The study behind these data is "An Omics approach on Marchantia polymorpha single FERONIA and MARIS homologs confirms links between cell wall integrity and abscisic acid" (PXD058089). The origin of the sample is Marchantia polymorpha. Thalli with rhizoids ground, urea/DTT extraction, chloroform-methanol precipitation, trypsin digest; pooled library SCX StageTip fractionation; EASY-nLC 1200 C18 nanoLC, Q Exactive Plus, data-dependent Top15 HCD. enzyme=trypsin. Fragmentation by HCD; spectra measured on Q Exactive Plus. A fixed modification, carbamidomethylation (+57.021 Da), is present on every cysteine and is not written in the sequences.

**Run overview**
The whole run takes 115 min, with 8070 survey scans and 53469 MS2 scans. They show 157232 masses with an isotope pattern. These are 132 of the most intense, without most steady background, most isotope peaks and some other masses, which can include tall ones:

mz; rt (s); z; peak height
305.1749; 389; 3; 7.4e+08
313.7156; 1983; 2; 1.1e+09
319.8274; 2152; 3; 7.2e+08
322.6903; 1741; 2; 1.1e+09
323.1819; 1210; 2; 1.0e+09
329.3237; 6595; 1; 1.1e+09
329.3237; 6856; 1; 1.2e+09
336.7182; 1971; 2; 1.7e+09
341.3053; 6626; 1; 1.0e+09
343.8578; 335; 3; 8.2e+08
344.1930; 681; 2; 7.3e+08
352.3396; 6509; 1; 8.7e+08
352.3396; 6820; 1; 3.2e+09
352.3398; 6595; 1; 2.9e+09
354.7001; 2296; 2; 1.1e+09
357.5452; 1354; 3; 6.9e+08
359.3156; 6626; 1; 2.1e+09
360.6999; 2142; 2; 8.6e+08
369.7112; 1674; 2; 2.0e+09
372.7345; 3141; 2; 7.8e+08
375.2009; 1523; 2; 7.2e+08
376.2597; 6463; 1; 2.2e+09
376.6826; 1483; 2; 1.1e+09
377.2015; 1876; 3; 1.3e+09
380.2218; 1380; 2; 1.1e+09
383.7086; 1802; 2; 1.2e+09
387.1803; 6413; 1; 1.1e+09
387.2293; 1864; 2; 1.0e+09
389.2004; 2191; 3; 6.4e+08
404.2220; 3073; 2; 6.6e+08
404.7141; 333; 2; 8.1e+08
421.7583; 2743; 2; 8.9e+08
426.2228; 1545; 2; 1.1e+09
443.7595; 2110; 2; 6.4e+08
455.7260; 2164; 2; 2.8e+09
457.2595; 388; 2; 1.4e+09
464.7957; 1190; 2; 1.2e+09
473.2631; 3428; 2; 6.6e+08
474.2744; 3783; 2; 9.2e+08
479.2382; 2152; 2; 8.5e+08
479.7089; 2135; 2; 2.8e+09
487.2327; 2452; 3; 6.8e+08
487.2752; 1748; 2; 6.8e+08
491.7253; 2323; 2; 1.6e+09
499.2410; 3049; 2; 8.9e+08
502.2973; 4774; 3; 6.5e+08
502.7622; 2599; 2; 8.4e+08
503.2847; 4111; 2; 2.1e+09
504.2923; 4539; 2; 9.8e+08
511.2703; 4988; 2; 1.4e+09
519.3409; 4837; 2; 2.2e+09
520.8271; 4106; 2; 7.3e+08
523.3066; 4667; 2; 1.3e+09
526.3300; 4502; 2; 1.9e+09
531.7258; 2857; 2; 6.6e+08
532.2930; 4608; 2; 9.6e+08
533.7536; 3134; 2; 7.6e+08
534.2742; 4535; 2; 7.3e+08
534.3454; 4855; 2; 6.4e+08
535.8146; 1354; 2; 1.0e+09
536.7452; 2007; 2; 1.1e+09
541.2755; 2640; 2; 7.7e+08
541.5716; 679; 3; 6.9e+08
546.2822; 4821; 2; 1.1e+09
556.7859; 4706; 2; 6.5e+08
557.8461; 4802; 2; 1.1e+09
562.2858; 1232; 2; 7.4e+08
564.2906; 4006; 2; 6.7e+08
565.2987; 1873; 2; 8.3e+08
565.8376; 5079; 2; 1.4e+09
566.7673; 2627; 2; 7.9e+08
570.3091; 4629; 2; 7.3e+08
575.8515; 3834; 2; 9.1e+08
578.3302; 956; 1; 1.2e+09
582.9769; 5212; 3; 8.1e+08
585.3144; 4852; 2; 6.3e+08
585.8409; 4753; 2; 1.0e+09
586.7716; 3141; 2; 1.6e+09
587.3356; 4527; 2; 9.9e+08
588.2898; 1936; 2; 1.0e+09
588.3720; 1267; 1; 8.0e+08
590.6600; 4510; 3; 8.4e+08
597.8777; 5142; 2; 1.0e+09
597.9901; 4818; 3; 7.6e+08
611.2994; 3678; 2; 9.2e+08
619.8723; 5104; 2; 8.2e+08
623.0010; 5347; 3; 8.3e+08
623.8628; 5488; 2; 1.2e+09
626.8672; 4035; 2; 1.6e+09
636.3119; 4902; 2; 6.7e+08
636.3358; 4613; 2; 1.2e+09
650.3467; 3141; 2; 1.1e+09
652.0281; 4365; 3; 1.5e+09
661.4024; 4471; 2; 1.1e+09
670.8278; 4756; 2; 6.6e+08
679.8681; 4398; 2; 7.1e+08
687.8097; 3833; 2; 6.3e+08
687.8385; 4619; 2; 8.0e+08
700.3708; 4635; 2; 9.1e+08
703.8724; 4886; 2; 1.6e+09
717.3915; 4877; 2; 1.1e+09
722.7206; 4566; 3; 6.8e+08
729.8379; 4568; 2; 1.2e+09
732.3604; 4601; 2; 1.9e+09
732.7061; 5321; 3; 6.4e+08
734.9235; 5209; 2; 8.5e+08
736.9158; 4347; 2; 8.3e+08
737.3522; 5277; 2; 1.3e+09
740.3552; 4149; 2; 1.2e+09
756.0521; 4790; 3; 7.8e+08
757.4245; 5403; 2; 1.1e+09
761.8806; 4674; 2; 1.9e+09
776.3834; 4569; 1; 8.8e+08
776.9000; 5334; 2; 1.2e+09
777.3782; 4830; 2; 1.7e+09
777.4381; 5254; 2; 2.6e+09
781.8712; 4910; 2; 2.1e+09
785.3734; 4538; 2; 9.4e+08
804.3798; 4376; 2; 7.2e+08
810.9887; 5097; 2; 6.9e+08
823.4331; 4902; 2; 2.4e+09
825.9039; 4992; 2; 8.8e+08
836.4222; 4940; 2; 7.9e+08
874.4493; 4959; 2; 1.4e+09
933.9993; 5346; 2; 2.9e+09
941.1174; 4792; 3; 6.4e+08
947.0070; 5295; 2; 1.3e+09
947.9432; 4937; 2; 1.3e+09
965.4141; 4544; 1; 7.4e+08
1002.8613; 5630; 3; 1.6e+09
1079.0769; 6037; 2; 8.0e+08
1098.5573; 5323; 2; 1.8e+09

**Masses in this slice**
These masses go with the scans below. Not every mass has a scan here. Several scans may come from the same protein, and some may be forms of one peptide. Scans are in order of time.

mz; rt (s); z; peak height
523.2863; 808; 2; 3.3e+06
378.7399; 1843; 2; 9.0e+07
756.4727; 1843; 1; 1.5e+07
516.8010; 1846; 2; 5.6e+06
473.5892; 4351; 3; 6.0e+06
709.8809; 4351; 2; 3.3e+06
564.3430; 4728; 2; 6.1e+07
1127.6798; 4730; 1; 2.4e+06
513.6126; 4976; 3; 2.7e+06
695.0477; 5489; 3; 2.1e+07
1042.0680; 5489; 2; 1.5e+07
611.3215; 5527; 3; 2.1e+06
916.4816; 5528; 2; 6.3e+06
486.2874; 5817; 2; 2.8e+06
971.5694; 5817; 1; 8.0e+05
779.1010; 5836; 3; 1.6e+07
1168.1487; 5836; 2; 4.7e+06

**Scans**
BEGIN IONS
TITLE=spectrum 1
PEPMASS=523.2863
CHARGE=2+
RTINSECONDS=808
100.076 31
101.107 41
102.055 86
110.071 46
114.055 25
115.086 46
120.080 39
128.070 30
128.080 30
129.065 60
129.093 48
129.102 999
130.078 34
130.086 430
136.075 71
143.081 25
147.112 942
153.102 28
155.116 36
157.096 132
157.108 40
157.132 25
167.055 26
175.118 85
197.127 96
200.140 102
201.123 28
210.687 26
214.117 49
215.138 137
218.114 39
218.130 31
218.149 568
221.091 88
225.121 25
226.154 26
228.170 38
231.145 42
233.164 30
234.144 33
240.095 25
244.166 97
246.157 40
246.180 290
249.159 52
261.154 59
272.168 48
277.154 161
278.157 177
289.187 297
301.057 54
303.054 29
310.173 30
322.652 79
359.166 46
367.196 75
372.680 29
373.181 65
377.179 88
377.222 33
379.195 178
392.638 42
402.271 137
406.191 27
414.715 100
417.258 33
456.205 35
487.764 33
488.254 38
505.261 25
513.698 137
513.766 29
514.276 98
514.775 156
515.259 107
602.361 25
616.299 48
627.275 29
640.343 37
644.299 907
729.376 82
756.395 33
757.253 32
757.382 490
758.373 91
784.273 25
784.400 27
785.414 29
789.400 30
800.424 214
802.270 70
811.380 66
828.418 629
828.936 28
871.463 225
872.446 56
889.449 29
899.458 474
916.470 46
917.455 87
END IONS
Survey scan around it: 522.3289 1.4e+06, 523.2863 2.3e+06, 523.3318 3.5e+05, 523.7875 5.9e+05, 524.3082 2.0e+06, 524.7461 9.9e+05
Top hit: RSEAAEIAAK
ID confidence: 0.99
Assignments: 101.107 imm. K, 102.055 imm. E, 115.086 internal AA-CO, 129.102 y1-H2O, 130.086 y1-NH3, 143.081 internal AA, 147.112 y1, 200.140 y2-H2O, 201.123 y2-NH3, 218.149 y2, 289.187 y3, 322.652 b6(2+), 373.181 b3, 379.195 b7(2+), 402.271 y4, 414.715 b8(2+), 514.276 p-H2O(2+), 514.775 p-NH3(2+), 515.259 b5, 627.275 b6-NH3, 644.299 b6, 757.382 b7, 800.424 a8, 828.418 b8, 871.463 a9, 899.458 b9

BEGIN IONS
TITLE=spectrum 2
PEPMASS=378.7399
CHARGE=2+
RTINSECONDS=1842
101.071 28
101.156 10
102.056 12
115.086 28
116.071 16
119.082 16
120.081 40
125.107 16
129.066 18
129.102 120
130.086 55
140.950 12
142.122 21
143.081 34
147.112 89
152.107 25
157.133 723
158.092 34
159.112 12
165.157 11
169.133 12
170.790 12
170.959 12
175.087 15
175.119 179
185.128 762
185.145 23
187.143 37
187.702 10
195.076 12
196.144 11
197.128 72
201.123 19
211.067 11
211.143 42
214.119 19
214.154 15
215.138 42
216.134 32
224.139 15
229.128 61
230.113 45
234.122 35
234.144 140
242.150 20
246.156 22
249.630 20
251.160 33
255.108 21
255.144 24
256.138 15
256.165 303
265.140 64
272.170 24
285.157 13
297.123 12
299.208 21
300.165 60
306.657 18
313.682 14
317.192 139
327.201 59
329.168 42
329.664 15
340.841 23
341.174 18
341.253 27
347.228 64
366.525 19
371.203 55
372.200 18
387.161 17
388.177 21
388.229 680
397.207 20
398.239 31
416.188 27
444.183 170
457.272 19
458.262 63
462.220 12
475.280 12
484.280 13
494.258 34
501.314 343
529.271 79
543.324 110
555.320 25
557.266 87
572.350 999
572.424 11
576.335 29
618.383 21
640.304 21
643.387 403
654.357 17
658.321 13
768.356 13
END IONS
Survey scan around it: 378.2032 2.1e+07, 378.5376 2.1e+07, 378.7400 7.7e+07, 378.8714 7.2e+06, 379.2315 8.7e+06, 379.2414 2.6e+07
Top hit: LAAIAAAR
ID confidence: 0.99
Assignments: 115.086 internal AA-CO, 143.081 internal AA, 157.133 a2, 158.092 y1-NH3, 175.119 y1, 185.128 b2, 214.119 internal AAA, 229.128 y2-NH3, 246.156 y2, 251.160 y5(2+), 256.165 b3, 300.165 y3-NH3, 313.682 y7-NH3(2+), 317.192 y3, 327.201 internal AAIA, 371.203 y4-NH3, 388.229 y4, 501.314 y5, 555.320 y6-NH3, 572.350 y6, 643.387 y7

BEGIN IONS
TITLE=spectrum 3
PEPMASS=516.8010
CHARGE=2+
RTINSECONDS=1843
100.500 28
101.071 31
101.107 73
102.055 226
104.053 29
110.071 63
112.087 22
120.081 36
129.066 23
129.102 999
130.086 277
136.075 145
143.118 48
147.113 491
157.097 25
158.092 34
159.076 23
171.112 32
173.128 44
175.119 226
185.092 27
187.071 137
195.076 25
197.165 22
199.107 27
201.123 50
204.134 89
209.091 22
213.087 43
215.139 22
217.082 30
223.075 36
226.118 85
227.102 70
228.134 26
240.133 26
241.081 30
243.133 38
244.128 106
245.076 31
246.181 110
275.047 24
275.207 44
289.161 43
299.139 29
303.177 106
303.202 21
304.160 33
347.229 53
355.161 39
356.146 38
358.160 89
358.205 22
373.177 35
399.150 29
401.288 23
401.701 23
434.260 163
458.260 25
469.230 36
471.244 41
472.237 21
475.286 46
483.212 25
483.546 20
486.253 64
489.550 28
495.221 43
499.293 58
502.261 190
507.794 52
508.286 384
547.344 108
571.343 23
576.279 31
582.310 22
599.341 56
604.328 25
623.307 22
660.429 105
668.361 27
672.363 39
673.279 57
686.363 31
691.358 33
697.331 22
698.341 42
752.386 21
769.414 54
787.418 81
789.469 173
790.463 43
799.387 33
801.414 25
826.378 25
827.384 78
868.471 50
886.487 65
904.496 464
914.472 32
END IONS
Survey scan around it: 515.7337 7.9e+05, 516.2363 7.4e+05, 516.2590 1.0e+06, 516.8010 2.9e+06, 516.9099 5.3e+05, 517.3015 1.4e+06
Top hit: KDELISTVK
ID confidence: 0.99
Assignments: 101.107 a1, 102.055 imm. E, 129.102 y1-H2O, 130.086 y1-NH3, 147.113 y1, 173.128 internal IS-CO, 201.123 internal IS, 215.139 internal EL-CO, 217.082 internal DE-CO, 226.118 b2-H2O, 227.102 b2-NH3, 243.133 internal EL, 244.128 b2, 245.076 internal DE, 246.181 y2, 347.229 y3, 355.161 b3-H2O, 356.146 b3-NH3, 358.160 internal DEL, 434.260 y4, 458.260 a4, 469.230 b4-NH3, 471.244 internal DELI, 486.253 b4, 507.794 p-H2O(2+), 508.286 p-NH3(2+), 547.344 y5, 571.343 a5, 582.310 b5-NH3, 599.341 b5, 660.429 y6, 668.361 b6-H2O, 769.414 b7-H2O, 787.418 b7, 789.469 y7, 868.471 b8-H2O, 886.487 b8, 904.496 y8

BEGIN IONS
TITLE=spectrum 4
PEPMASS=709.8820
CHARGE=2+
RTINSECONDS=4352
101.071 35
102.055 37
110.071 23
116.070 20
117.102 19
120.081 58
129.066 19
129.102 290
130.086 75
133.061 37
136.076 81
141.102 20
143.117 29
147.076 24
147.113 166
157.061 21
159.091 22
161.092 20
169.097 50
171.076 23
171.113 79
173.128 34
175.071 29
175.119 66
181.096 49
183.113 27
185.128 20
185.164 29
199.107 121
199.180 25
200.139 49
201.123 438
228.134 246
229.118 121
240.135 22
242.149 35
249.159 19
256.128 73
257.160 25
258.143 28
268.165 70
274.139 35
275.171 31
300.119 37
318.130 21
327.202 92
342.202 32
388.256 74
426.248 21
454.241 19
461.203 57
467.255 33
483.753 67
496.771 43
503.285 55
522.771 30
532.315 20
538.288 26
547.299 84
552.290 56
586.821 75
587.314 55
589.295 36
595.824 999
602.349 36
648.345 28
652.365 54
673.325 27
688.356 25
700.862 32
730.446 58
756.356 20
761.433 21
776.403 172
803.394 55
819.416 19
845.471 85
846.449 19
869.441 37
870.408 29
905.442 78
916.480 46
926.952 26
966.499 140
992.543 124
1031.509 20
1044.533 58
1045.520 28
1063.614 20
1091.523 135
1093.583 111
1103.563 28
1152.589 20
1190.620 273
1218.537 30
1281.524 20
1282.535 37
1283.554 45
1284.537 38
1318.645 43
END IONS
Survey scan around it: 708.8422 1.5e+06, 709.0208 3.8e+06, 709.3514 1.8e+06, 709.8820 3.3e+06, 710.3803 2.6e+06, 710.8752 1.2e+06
Top hit: DLPTFDKVDLQK
ID confidence: 0.99
Assignments: 101.071 imm. Q, 120.081 imm. F, 129.102 y1-H2O, 130.086 y1-NH3, 147.113 y1, 171.113 internal PT-CO, 181.096 internal PT-H2O, 199.107 internal PT, 201.123 a2, 229.118 b2, 242.149 internal LQ, 257.160 y2-H2O, 258.143 y2-NH3, 275.171 y2, 388.256 y3, 461.203 internal PTFD, 496.771 y8(2+), 503.285 y4, 538.288 y9-H2O(2+), 547.299 y9(2+), 586.821 y10-H2O(2+), 587.314 y10-NH3(2+), 589.295 internal PTFDK, 595.824 y10(2+), 602.349 y5, 652.365 y11(2+), 700.862 p-H2O(2+), 730.446 y6, 845.471 y7, 916.480 b8, 992.543 y8, 1031.509 b9, 1093.583 y9, 1190.620 y10

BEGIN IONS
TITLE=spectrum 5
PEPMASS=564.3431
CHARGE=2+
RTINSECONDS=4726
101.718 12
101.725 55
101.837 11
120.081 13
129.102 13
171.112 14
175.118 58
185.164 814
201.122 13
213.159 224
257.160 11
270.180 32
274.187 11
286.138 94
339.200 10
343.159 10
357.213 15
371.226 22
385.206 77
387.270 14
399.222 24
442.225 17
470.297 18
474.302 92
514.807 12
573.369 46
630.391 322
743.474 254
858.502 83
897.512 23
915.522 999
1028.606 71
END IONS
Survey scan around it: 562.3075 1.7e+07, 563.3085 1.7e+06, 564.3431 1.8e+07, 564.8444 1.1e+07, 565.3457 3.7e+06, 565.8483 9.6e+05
Top hit: VIGDLGVSLVR
ID confidence: 0.99
Assignments: 171.112 internal IG, 175.118 y1, 185.164 a2, 201.122 internal SL, 213.159 b2, 257.160 y2-NH3, 270.180 b3, 274.187 y2, 286.138 internal IGD, 343.159 internal GDLG, 357.213 a4, 385.206 b4, 387.270 y3, 399.222 internal IGDL, 474.302 y4, 514.807 y10(2+), 573.369 y5, 630.391 y6, 743.474 y7, 858.502 y8, 897.512 y9-H2O, 915.522 y9, 1028.606 y10

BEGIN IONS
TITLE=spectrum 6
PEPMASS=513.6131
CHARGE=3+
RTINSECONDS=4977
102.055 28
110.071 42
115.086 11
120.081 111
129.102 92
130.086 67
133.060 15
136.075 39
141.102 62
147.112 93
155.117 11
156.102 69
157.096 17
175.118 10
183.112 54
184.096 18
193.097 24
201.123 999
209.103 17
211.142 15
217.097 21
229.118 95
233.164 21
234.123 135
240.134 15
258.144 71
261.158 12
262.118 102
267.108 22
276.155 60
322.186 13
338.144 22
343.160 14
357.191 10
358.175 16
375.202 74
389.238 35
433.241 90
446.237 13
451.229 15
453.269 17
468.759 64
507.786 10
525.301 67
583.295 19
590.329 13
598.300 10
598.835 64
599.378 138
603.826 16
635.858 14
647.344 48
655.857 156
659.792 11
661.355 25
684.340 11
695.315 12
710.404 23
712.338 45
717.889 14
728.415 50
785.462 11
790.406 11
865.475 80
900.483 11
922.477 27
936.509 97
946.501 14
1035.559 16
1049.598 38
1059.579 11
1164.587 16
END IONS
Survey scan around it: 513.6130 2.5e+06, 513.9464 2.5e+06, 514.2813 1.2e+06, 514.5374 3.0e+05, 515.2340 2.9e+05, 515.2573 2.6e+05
Top hit: DINFLAHEPLLEK
ID confidence: 0.99
Assignments: 102.055 imm. E, 110.071 imm. H, 120.081 imm. F, 129.102 y1-H2O, 130.086 y1-NH3, 147.112 y1, 201.123 a2, 209.103 internal AH, 211.142 internal PL, 229.118 b2, 233.164 internal FL-CO, 234.123 internal NF-CO, 258.144 y2-H2O, 261.158 internal FL, 262.118 internal NF, 267.108 internal HE, 276.155 y2, 322.186 internal LAH, 338.144 internal AHE, 343.160 b3, 375.202 internal INF, 389.238 y3, 433.241 y7(2+), 446.237 internal NFLA, 451.229 internal LAHE, 453.269 internal EPLL, 468.759 y8(2+), 525.301 y9(2+), 598.835 y10(2+), 599.378 y5, 647.344 y11-NH3(2+), 655.857 y11(2+), 710.404 y6-H2O, 728.415 y6, 865.475 y7, 936.509 y8, 1049.598 y9

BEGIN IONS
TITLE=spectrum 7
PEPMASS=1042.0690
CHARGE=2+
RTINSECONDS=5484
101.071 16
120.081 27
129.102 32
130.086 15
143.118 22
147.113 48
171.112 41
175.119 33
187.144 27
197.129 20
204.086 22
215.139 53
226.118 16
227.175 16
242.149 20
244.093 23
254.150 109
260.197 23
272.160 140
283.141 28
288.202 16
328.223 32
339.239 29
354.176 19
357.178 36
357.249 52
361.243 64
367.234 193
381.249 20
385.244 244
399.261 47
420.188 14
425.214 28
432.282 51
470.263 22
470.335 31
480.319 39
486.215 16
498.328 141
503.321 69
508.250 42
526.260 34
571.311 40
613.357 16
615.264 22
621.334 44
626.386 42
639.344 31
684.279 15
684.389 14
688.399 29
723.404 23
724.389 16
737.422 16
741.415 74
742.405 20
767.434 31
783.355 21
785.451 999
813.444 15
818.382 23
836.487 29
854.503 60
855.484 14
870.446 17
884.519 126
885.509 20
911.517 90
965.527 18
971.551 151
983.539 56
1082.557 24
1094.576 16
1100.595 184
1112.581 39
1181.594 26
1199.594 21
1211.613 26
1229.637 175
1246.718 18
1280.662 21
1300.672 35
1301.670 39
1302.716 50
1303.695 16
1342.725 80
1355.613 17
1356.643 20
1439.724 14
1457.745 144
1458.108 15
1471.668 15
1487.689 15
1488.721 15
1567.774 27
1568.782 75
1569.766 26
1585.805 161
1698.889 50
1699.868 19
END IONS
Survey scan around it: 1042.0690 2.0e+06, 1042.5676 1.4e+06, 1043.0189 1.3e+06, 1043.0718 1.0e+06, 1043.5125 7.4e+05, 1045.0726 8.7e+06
Top hit: AVTLIQDLEESVPGQAATIK
ID confidence: 0.99
Assignments: 101.071 imm. Q, 129.102 y1-H2O, 130.086 y1-NH3, 143.118 a2, 147.113 y1, 171.112 b2, 187.144 internal TL-CO, 197.129 internal VP, 215.139 internal TL, 227.175 internal LI, 242.149 internal IQ, 244.093 internal QD, 254.150 b3-H2O, 260.197 y2, 272.160 b3, 283.141 internal PGQ, 328.223 internal TLI, 354.176 internal PGQA, 357.178 internal IQD, 357.249 a4, 361.243 y3, 367.234 b4-H2O, 385.244 b4, 425.214 internal PGQAA, 432.282 y4, 470.263 internal LIQD, 470.335 a5, 480.319 b5-H2O, 486.215 internal QDLE, 498.328 b5, 503.321 y5, 526.260 internal PGQAAT, 626.386 b6, 688.399 y7, 723.404 b7-H2O, 724.389 b7-NH3, 741.415 b7, 767.434 y8-H2O, 785.451 y8, 836.487 b8-H2O, 854.503 b8, 884.519 y9, 965.527 b9-H2O, 971.551 y10, 983.539 b9, 1094.576 b10-H2O, 1100.595 y11, 1112.581 b10, 1181.594 b11-H2O, 1229.637 y12, 1280.662 b12-H2O, 1342.725 y13, 1439.724 y14-H2O, 1457.745 y14, 1568.782 y15-NH3, 1585.805 y15, 1698.889 y16

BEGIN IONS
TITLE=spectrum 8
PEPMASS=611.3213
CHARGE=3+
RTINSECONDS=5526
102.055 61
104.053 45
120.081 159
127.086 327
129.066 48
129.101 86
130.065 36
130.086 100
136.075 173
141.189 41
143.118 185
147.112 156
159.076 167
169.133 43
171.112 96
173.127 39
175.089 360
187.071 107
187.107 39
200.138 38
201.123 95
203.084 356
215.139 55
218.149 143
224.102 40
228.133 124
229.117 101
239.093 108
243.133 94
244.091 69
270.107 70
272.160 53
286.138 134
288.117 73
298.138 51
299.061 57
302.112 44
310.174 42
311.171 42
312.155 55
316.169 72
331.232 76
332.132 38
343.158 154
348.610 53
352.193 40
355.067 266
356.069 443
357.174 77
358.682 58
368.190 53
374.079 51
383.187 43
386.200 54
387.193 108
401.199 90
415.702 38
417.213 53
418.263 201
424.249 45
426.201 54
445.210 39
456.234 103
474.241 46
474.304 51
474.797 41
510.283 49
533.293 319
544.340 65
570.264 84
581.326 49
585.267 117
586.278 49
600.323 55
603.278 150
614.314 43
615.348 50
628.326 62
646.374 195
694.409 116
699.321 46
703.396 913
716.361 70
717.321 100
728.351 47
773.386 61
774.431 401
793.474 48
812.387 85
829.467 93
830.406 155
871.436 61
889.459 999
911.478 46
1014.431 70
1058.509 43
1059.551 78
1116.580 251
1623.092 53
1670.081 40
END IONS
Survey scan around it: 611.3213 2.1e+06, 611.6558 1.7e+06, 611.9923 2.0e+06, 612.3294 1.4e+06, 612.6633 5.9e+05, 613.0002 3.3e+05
Top hit: AMIESALGGIDAGLDSLAK
ID confidence: 0.99
Assignments: 102.055 imm. E, 104.053 imm. M, 129.066 internal AG, 129.101 y1-H2O, 130.086 y1-NH3, 143.118 internal LG-CO, 147.112 y1, 159.076 internal SA, 171.112 internal LG, 175.089 a2, 187.071 internal DA, 200.138 y2-H2O, 201.123 y2-NH3, 203.084 b2, 215.139 internal IE-CO, 218.149 y2, 228.133 internal LGG, 229.117 internal ID, 243.133 internal IE, 244.091 internal DAG, 270.107 internal ESA-H2O, 272.160 internal SAL, 286.138 internal GID, 288.117 internal ESA, 316.169 b3, 331.232 y3, 343.158 internal GGID, 357.174 internal GIDA, 401.199 internal IESA, 417.213 a4, 418.263 y4, 445.210 b4, 533.293 y5, 585.267 b6-H2O, 603.278 b6, 646.374 y6, 703.396 y7, 716.361 b7, 773.386 b8, 774.431 y8, 812.387 b9-H2O, 830.406 b9, 889.459 y9, 1058.509 b11, 1116.580 y12

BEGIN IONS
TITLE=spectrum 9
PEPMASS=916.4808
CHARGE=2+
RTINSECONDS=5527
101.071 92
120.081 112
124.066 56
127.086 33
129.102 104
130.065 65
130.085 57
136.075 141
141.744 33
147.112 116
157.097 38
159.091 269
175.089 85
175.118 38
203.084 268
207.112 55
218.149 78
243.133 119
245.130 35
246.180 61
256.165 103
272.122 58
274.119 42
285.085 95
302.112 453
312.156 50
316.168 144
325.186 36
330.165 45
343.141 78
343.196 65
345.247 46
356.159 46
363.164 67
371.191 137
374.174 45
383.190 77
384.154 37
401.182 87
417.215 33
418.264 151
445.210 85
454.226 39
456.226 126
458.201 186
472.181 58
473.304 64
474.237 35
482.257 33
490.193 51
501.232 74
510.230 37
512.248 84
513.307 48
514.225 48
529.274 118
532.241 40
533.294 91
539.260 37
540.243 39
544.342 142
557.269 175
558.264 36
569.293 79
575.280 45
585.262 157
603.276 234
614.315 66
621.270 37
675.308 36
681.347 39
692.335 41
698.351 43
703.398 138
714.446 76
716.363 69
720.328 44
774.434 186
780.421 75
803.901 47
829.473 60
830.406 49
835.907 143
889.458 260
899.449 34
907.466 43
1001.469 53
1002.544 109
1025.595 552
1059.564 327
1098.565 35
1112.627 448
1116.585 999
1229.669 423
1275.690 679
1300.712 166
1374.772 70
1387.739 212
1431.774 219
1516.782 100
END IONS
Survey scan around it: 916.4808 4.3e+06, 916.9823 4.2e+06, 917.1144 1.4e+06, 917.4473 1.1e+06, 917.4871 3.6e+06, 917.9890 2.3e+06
Same neutral mass as scan 8, in a different charge state and at about the same time. Shared peaks include scan 8's y1, y2, y4, y5, y7, y8, y9 and y12.
Top hit: AMIESALGGIDAGLDSLAK
ID confidence: 0.99
Assignments: 129.102 y1-H2O, 130.085 y1-NH3, 147.112 y1, 175.089 a2, 203.084 b2, 218.149 y2, 312.156 internal IES-H2O, 316.168 b3, 330.165 internal IES, 374.174 internal MIE, 417.215 a4, 418.264 y4, 445.210 b4, 532.241 b5, 533.294 y5, 575.280 a6, 603.276 b6, 698.351 b7-H2O, 703.398 y7, 716.363 b7, 774.434 y8, 830.406 b9, 889.458 y9, 907.466 p-H2O(2+), 1002.544 y10, 1059.564 y11, 1098.565 y12-H2O, 1116.585 y12, 1229.669 y13, 1300.712 y14, 1387.739 y15, 1516.782 y16

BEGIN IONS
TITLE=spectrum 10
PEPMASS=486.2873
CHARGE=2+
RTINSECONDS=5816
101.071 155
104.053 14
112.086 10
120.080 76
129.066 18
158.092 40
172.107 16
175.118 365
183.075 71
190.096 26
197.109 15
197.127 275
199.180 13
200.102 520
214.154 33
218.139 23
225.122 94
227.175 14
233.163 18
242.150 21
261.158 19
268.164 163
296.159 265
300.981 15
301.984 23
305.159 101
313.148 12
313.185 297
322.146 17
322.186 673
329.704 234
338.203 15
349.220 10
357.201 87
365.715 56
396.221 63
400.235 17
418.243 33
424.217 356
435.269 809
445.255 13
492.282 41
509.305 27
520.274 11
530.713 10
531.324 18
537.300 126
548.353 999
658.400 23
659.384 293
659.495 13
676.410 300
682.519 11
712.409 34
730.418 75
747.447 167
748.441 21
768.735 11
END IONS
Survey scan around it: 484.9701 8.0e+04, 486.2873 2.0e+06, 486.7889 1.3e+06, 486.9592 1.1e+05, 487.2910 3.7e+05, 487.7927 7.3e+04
Top hit: (pyro)-QLAQLLFR
ID confidence: 0.99
Assignments: 101.071 imm. Q, 112.086 imm. R-NH3, 120.080 imm. F, 158.092 y1-NH3, 172.107 internal AQ-CO, 175.118 y1, 197.127 a2, 199.180 internal LL-CO, 200.102 internal AQ, 214.154 internal QL-CO, 225.122 b2, 227.175 internal LL, 233.163 internal LF-CO, 242.150 internal QL, 261.158 internal LF, 268.164 a3, 296.159 b3, 305.159 y2-NH3, 313.185 internal LAQ, 322.186 y2, 365.715 y6-NH3(2+), 396.221 a4, 418.243 y3-NH3, 424.217 b4, 435.269 y3, 509.305 a5, 520.274 b5-NH3, 531.324 y4-NH3, 537.300 b5, 548.353 y4, 659.384 y5-NH3, 676.410 y5, 730.418 y6-NH3, 747.447 y6

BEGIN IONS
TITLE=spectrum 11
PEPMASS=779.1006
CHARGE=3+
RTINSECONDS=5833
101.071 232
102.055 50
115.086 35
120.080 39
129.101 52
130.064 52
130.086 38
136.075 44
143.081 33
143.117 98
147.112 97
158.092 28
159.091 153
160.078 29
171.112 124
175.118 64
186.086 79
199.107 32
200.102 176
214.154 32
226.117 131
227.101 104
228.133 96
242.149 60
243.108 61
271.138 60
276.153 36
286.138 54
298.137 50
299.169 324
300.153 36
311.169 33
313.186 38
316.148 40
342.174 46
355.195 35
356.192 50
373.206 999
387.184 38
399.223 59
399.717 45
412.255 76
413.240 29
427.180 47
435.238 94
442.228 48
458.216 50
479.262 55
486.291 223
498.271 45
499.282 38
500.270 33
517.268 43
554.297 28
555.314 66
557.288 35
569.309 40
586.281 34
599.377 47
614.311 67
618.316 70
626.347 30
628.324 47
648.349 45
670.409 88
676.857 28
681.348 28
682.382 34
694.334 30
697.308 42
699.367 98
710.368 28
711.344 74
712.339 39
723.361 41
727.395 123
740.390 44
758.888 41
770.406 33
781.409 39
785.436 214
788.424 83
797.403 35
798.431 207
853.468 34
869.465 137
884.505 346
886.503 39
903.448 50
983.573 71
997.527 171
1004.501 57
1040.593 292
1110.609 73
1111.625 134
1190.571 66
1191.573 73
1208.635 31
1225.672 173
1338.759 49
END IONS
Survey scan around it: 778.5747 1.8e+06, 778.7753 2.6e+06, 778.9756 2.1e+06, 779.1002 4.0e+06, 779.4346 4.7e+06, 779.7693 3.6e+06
Top hit: VAQLSDLAAQINAGVVDAIIPEK
ID confidence: 0.99
Assignments: 101.071 imm. Q, 102.055 imm. E, 115.086 internal AA-CO, 129.101 y1-H2O, 130.086 y1-NH3, 143.081 internal AA, 143.117 a2, 147.112 y1, 158.092 internal NA-CO, 171.112 b2, 186.086 internal NA, 199.107 internal PE-CO, 200.102 internal AQ, 214.154 internal QL-CO, 227.101 internal PE, 228.133 internal IN, 242.149 internal QL, 243.108 internal NAG, 271.138 internal AAQ, 276.153 y2, 286.138 internal VDA, 298.137 internal LSD-H2O, 299.169 b3, 300.153 internal DLA, 313.186 internal AQL, 316.148 internal LSD, 342.174 internal NAGV, 355.195 y3-H2O, 356.192 internal QIN, 373.206 y3, 387.184 internal SDLA, 399.223 internal VDAI, 412.255 b4, 413.240 internal DAII, 486.291 y4, 499.282 b5, 599.377 y5, 614.311 b6, 670.409 y6, 710.368 b7-NH3, 727.395 b7, 781.409 b8-NH3, 785.436 y7, 798.431 b8, 869.465 b9, 884.505 y8, 983.573 y9, 997.527 b10, 1040.593 y10, 1110.609 b11, 1111.625 y11, 1208.635 y12-NH3, 1225.672 y12, 1338.759 y13
Probably mixed in: MTPQPGVPAEEAGAAVAAESSTGTWTTVWTDGLTNLDR, charge 5, m/z 778.37; its peaks: 175.118 y1, 517.268 y4, 618.316 y5, 711.344 b7, 788.424 y7, 903.448 y8, 1004.501 y9, 1190.571 y10

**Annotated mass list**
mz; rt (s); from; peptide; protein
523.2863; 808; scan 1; RSEAAEIAAK; Pescadillo homolog (A0A176VMK7)
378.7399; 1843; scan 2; LAAIAAAR; Uncharacterized protein (A0A176WL31)
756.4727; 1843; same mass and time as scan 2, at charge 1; LAAIAAAR; Uncharacterized protein (A0A176WL31)
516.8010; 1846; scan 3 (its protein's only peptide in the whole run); KDELISTVK; SAP domain-containing protein (A0A176WN62) (rests on one peptide)
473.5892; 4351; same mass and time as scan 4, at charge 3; DLPTFDKVDLQK; Uncharacterized protein (A0A176WL31)
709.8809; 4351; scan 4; DLPTFDKVDLQK; Uncharacterized protein (A0A176WL31)
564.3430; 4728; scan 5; VIGDLGVSLVR; Uncharacterized protein (A0A176WL31)
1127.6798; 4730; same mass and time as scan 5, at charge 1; VIGDLGVSLVR; Uncharacterized protein (A0A176WL31)
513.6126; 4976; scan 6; DINFLAHEPLLEK; Pescadillo homolog (A0A176VMK7)
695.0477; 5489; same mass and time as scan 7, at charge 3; AVTLIQDLEESVPGQAATIK; Uncharacterized protein (A0A176WL31)
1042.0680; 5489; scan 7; AVTLIQDLEESVPGQAATIK; Uncharacterized protein (A0A176WL31)
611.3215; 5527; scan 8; AMIESALGGIDAGLDSLAK; Uncharacterized protein (A0A176WL31)
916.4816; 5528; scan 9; AMIESALGGIDAGLDSLAK; Uncharacterized protein (A0A176WL31)
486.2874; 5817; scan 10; (pyro)-QLAQLLFR; Uncharacterized protein (A0A176WL31)
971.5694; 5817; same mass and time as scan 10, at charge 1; (pyro)-QLAQLLFR; Uncharacterized protein (A0A176WL31)
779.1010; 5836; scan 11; VAQLSDLAAQINAGVVDAIIPEK; Uncharacterized protein (A0A176WL31)
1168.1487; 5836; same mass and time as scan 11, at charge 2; VAQLSDLAAQINAGVVDAIIPEK; Uncharacterized protein (A0A176WL31)

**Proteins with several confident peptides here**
- Scans 1 and 6: 2 peptides of Pescadillo homolog (AXG93_138s1080, A0A176VMK7). These scans cover residues 79-91 and 451-460 of its 569 residues.
- Scans 2, 4, 5, 7, 8, 9, 10 and 11: 7 peptides of Uncharacterized protein (AXG93_3037s1000, A0A176WL31). These scans cover residues 44-55, 102-112, 167-185, 208-238 and 256-283 of its 456 residues.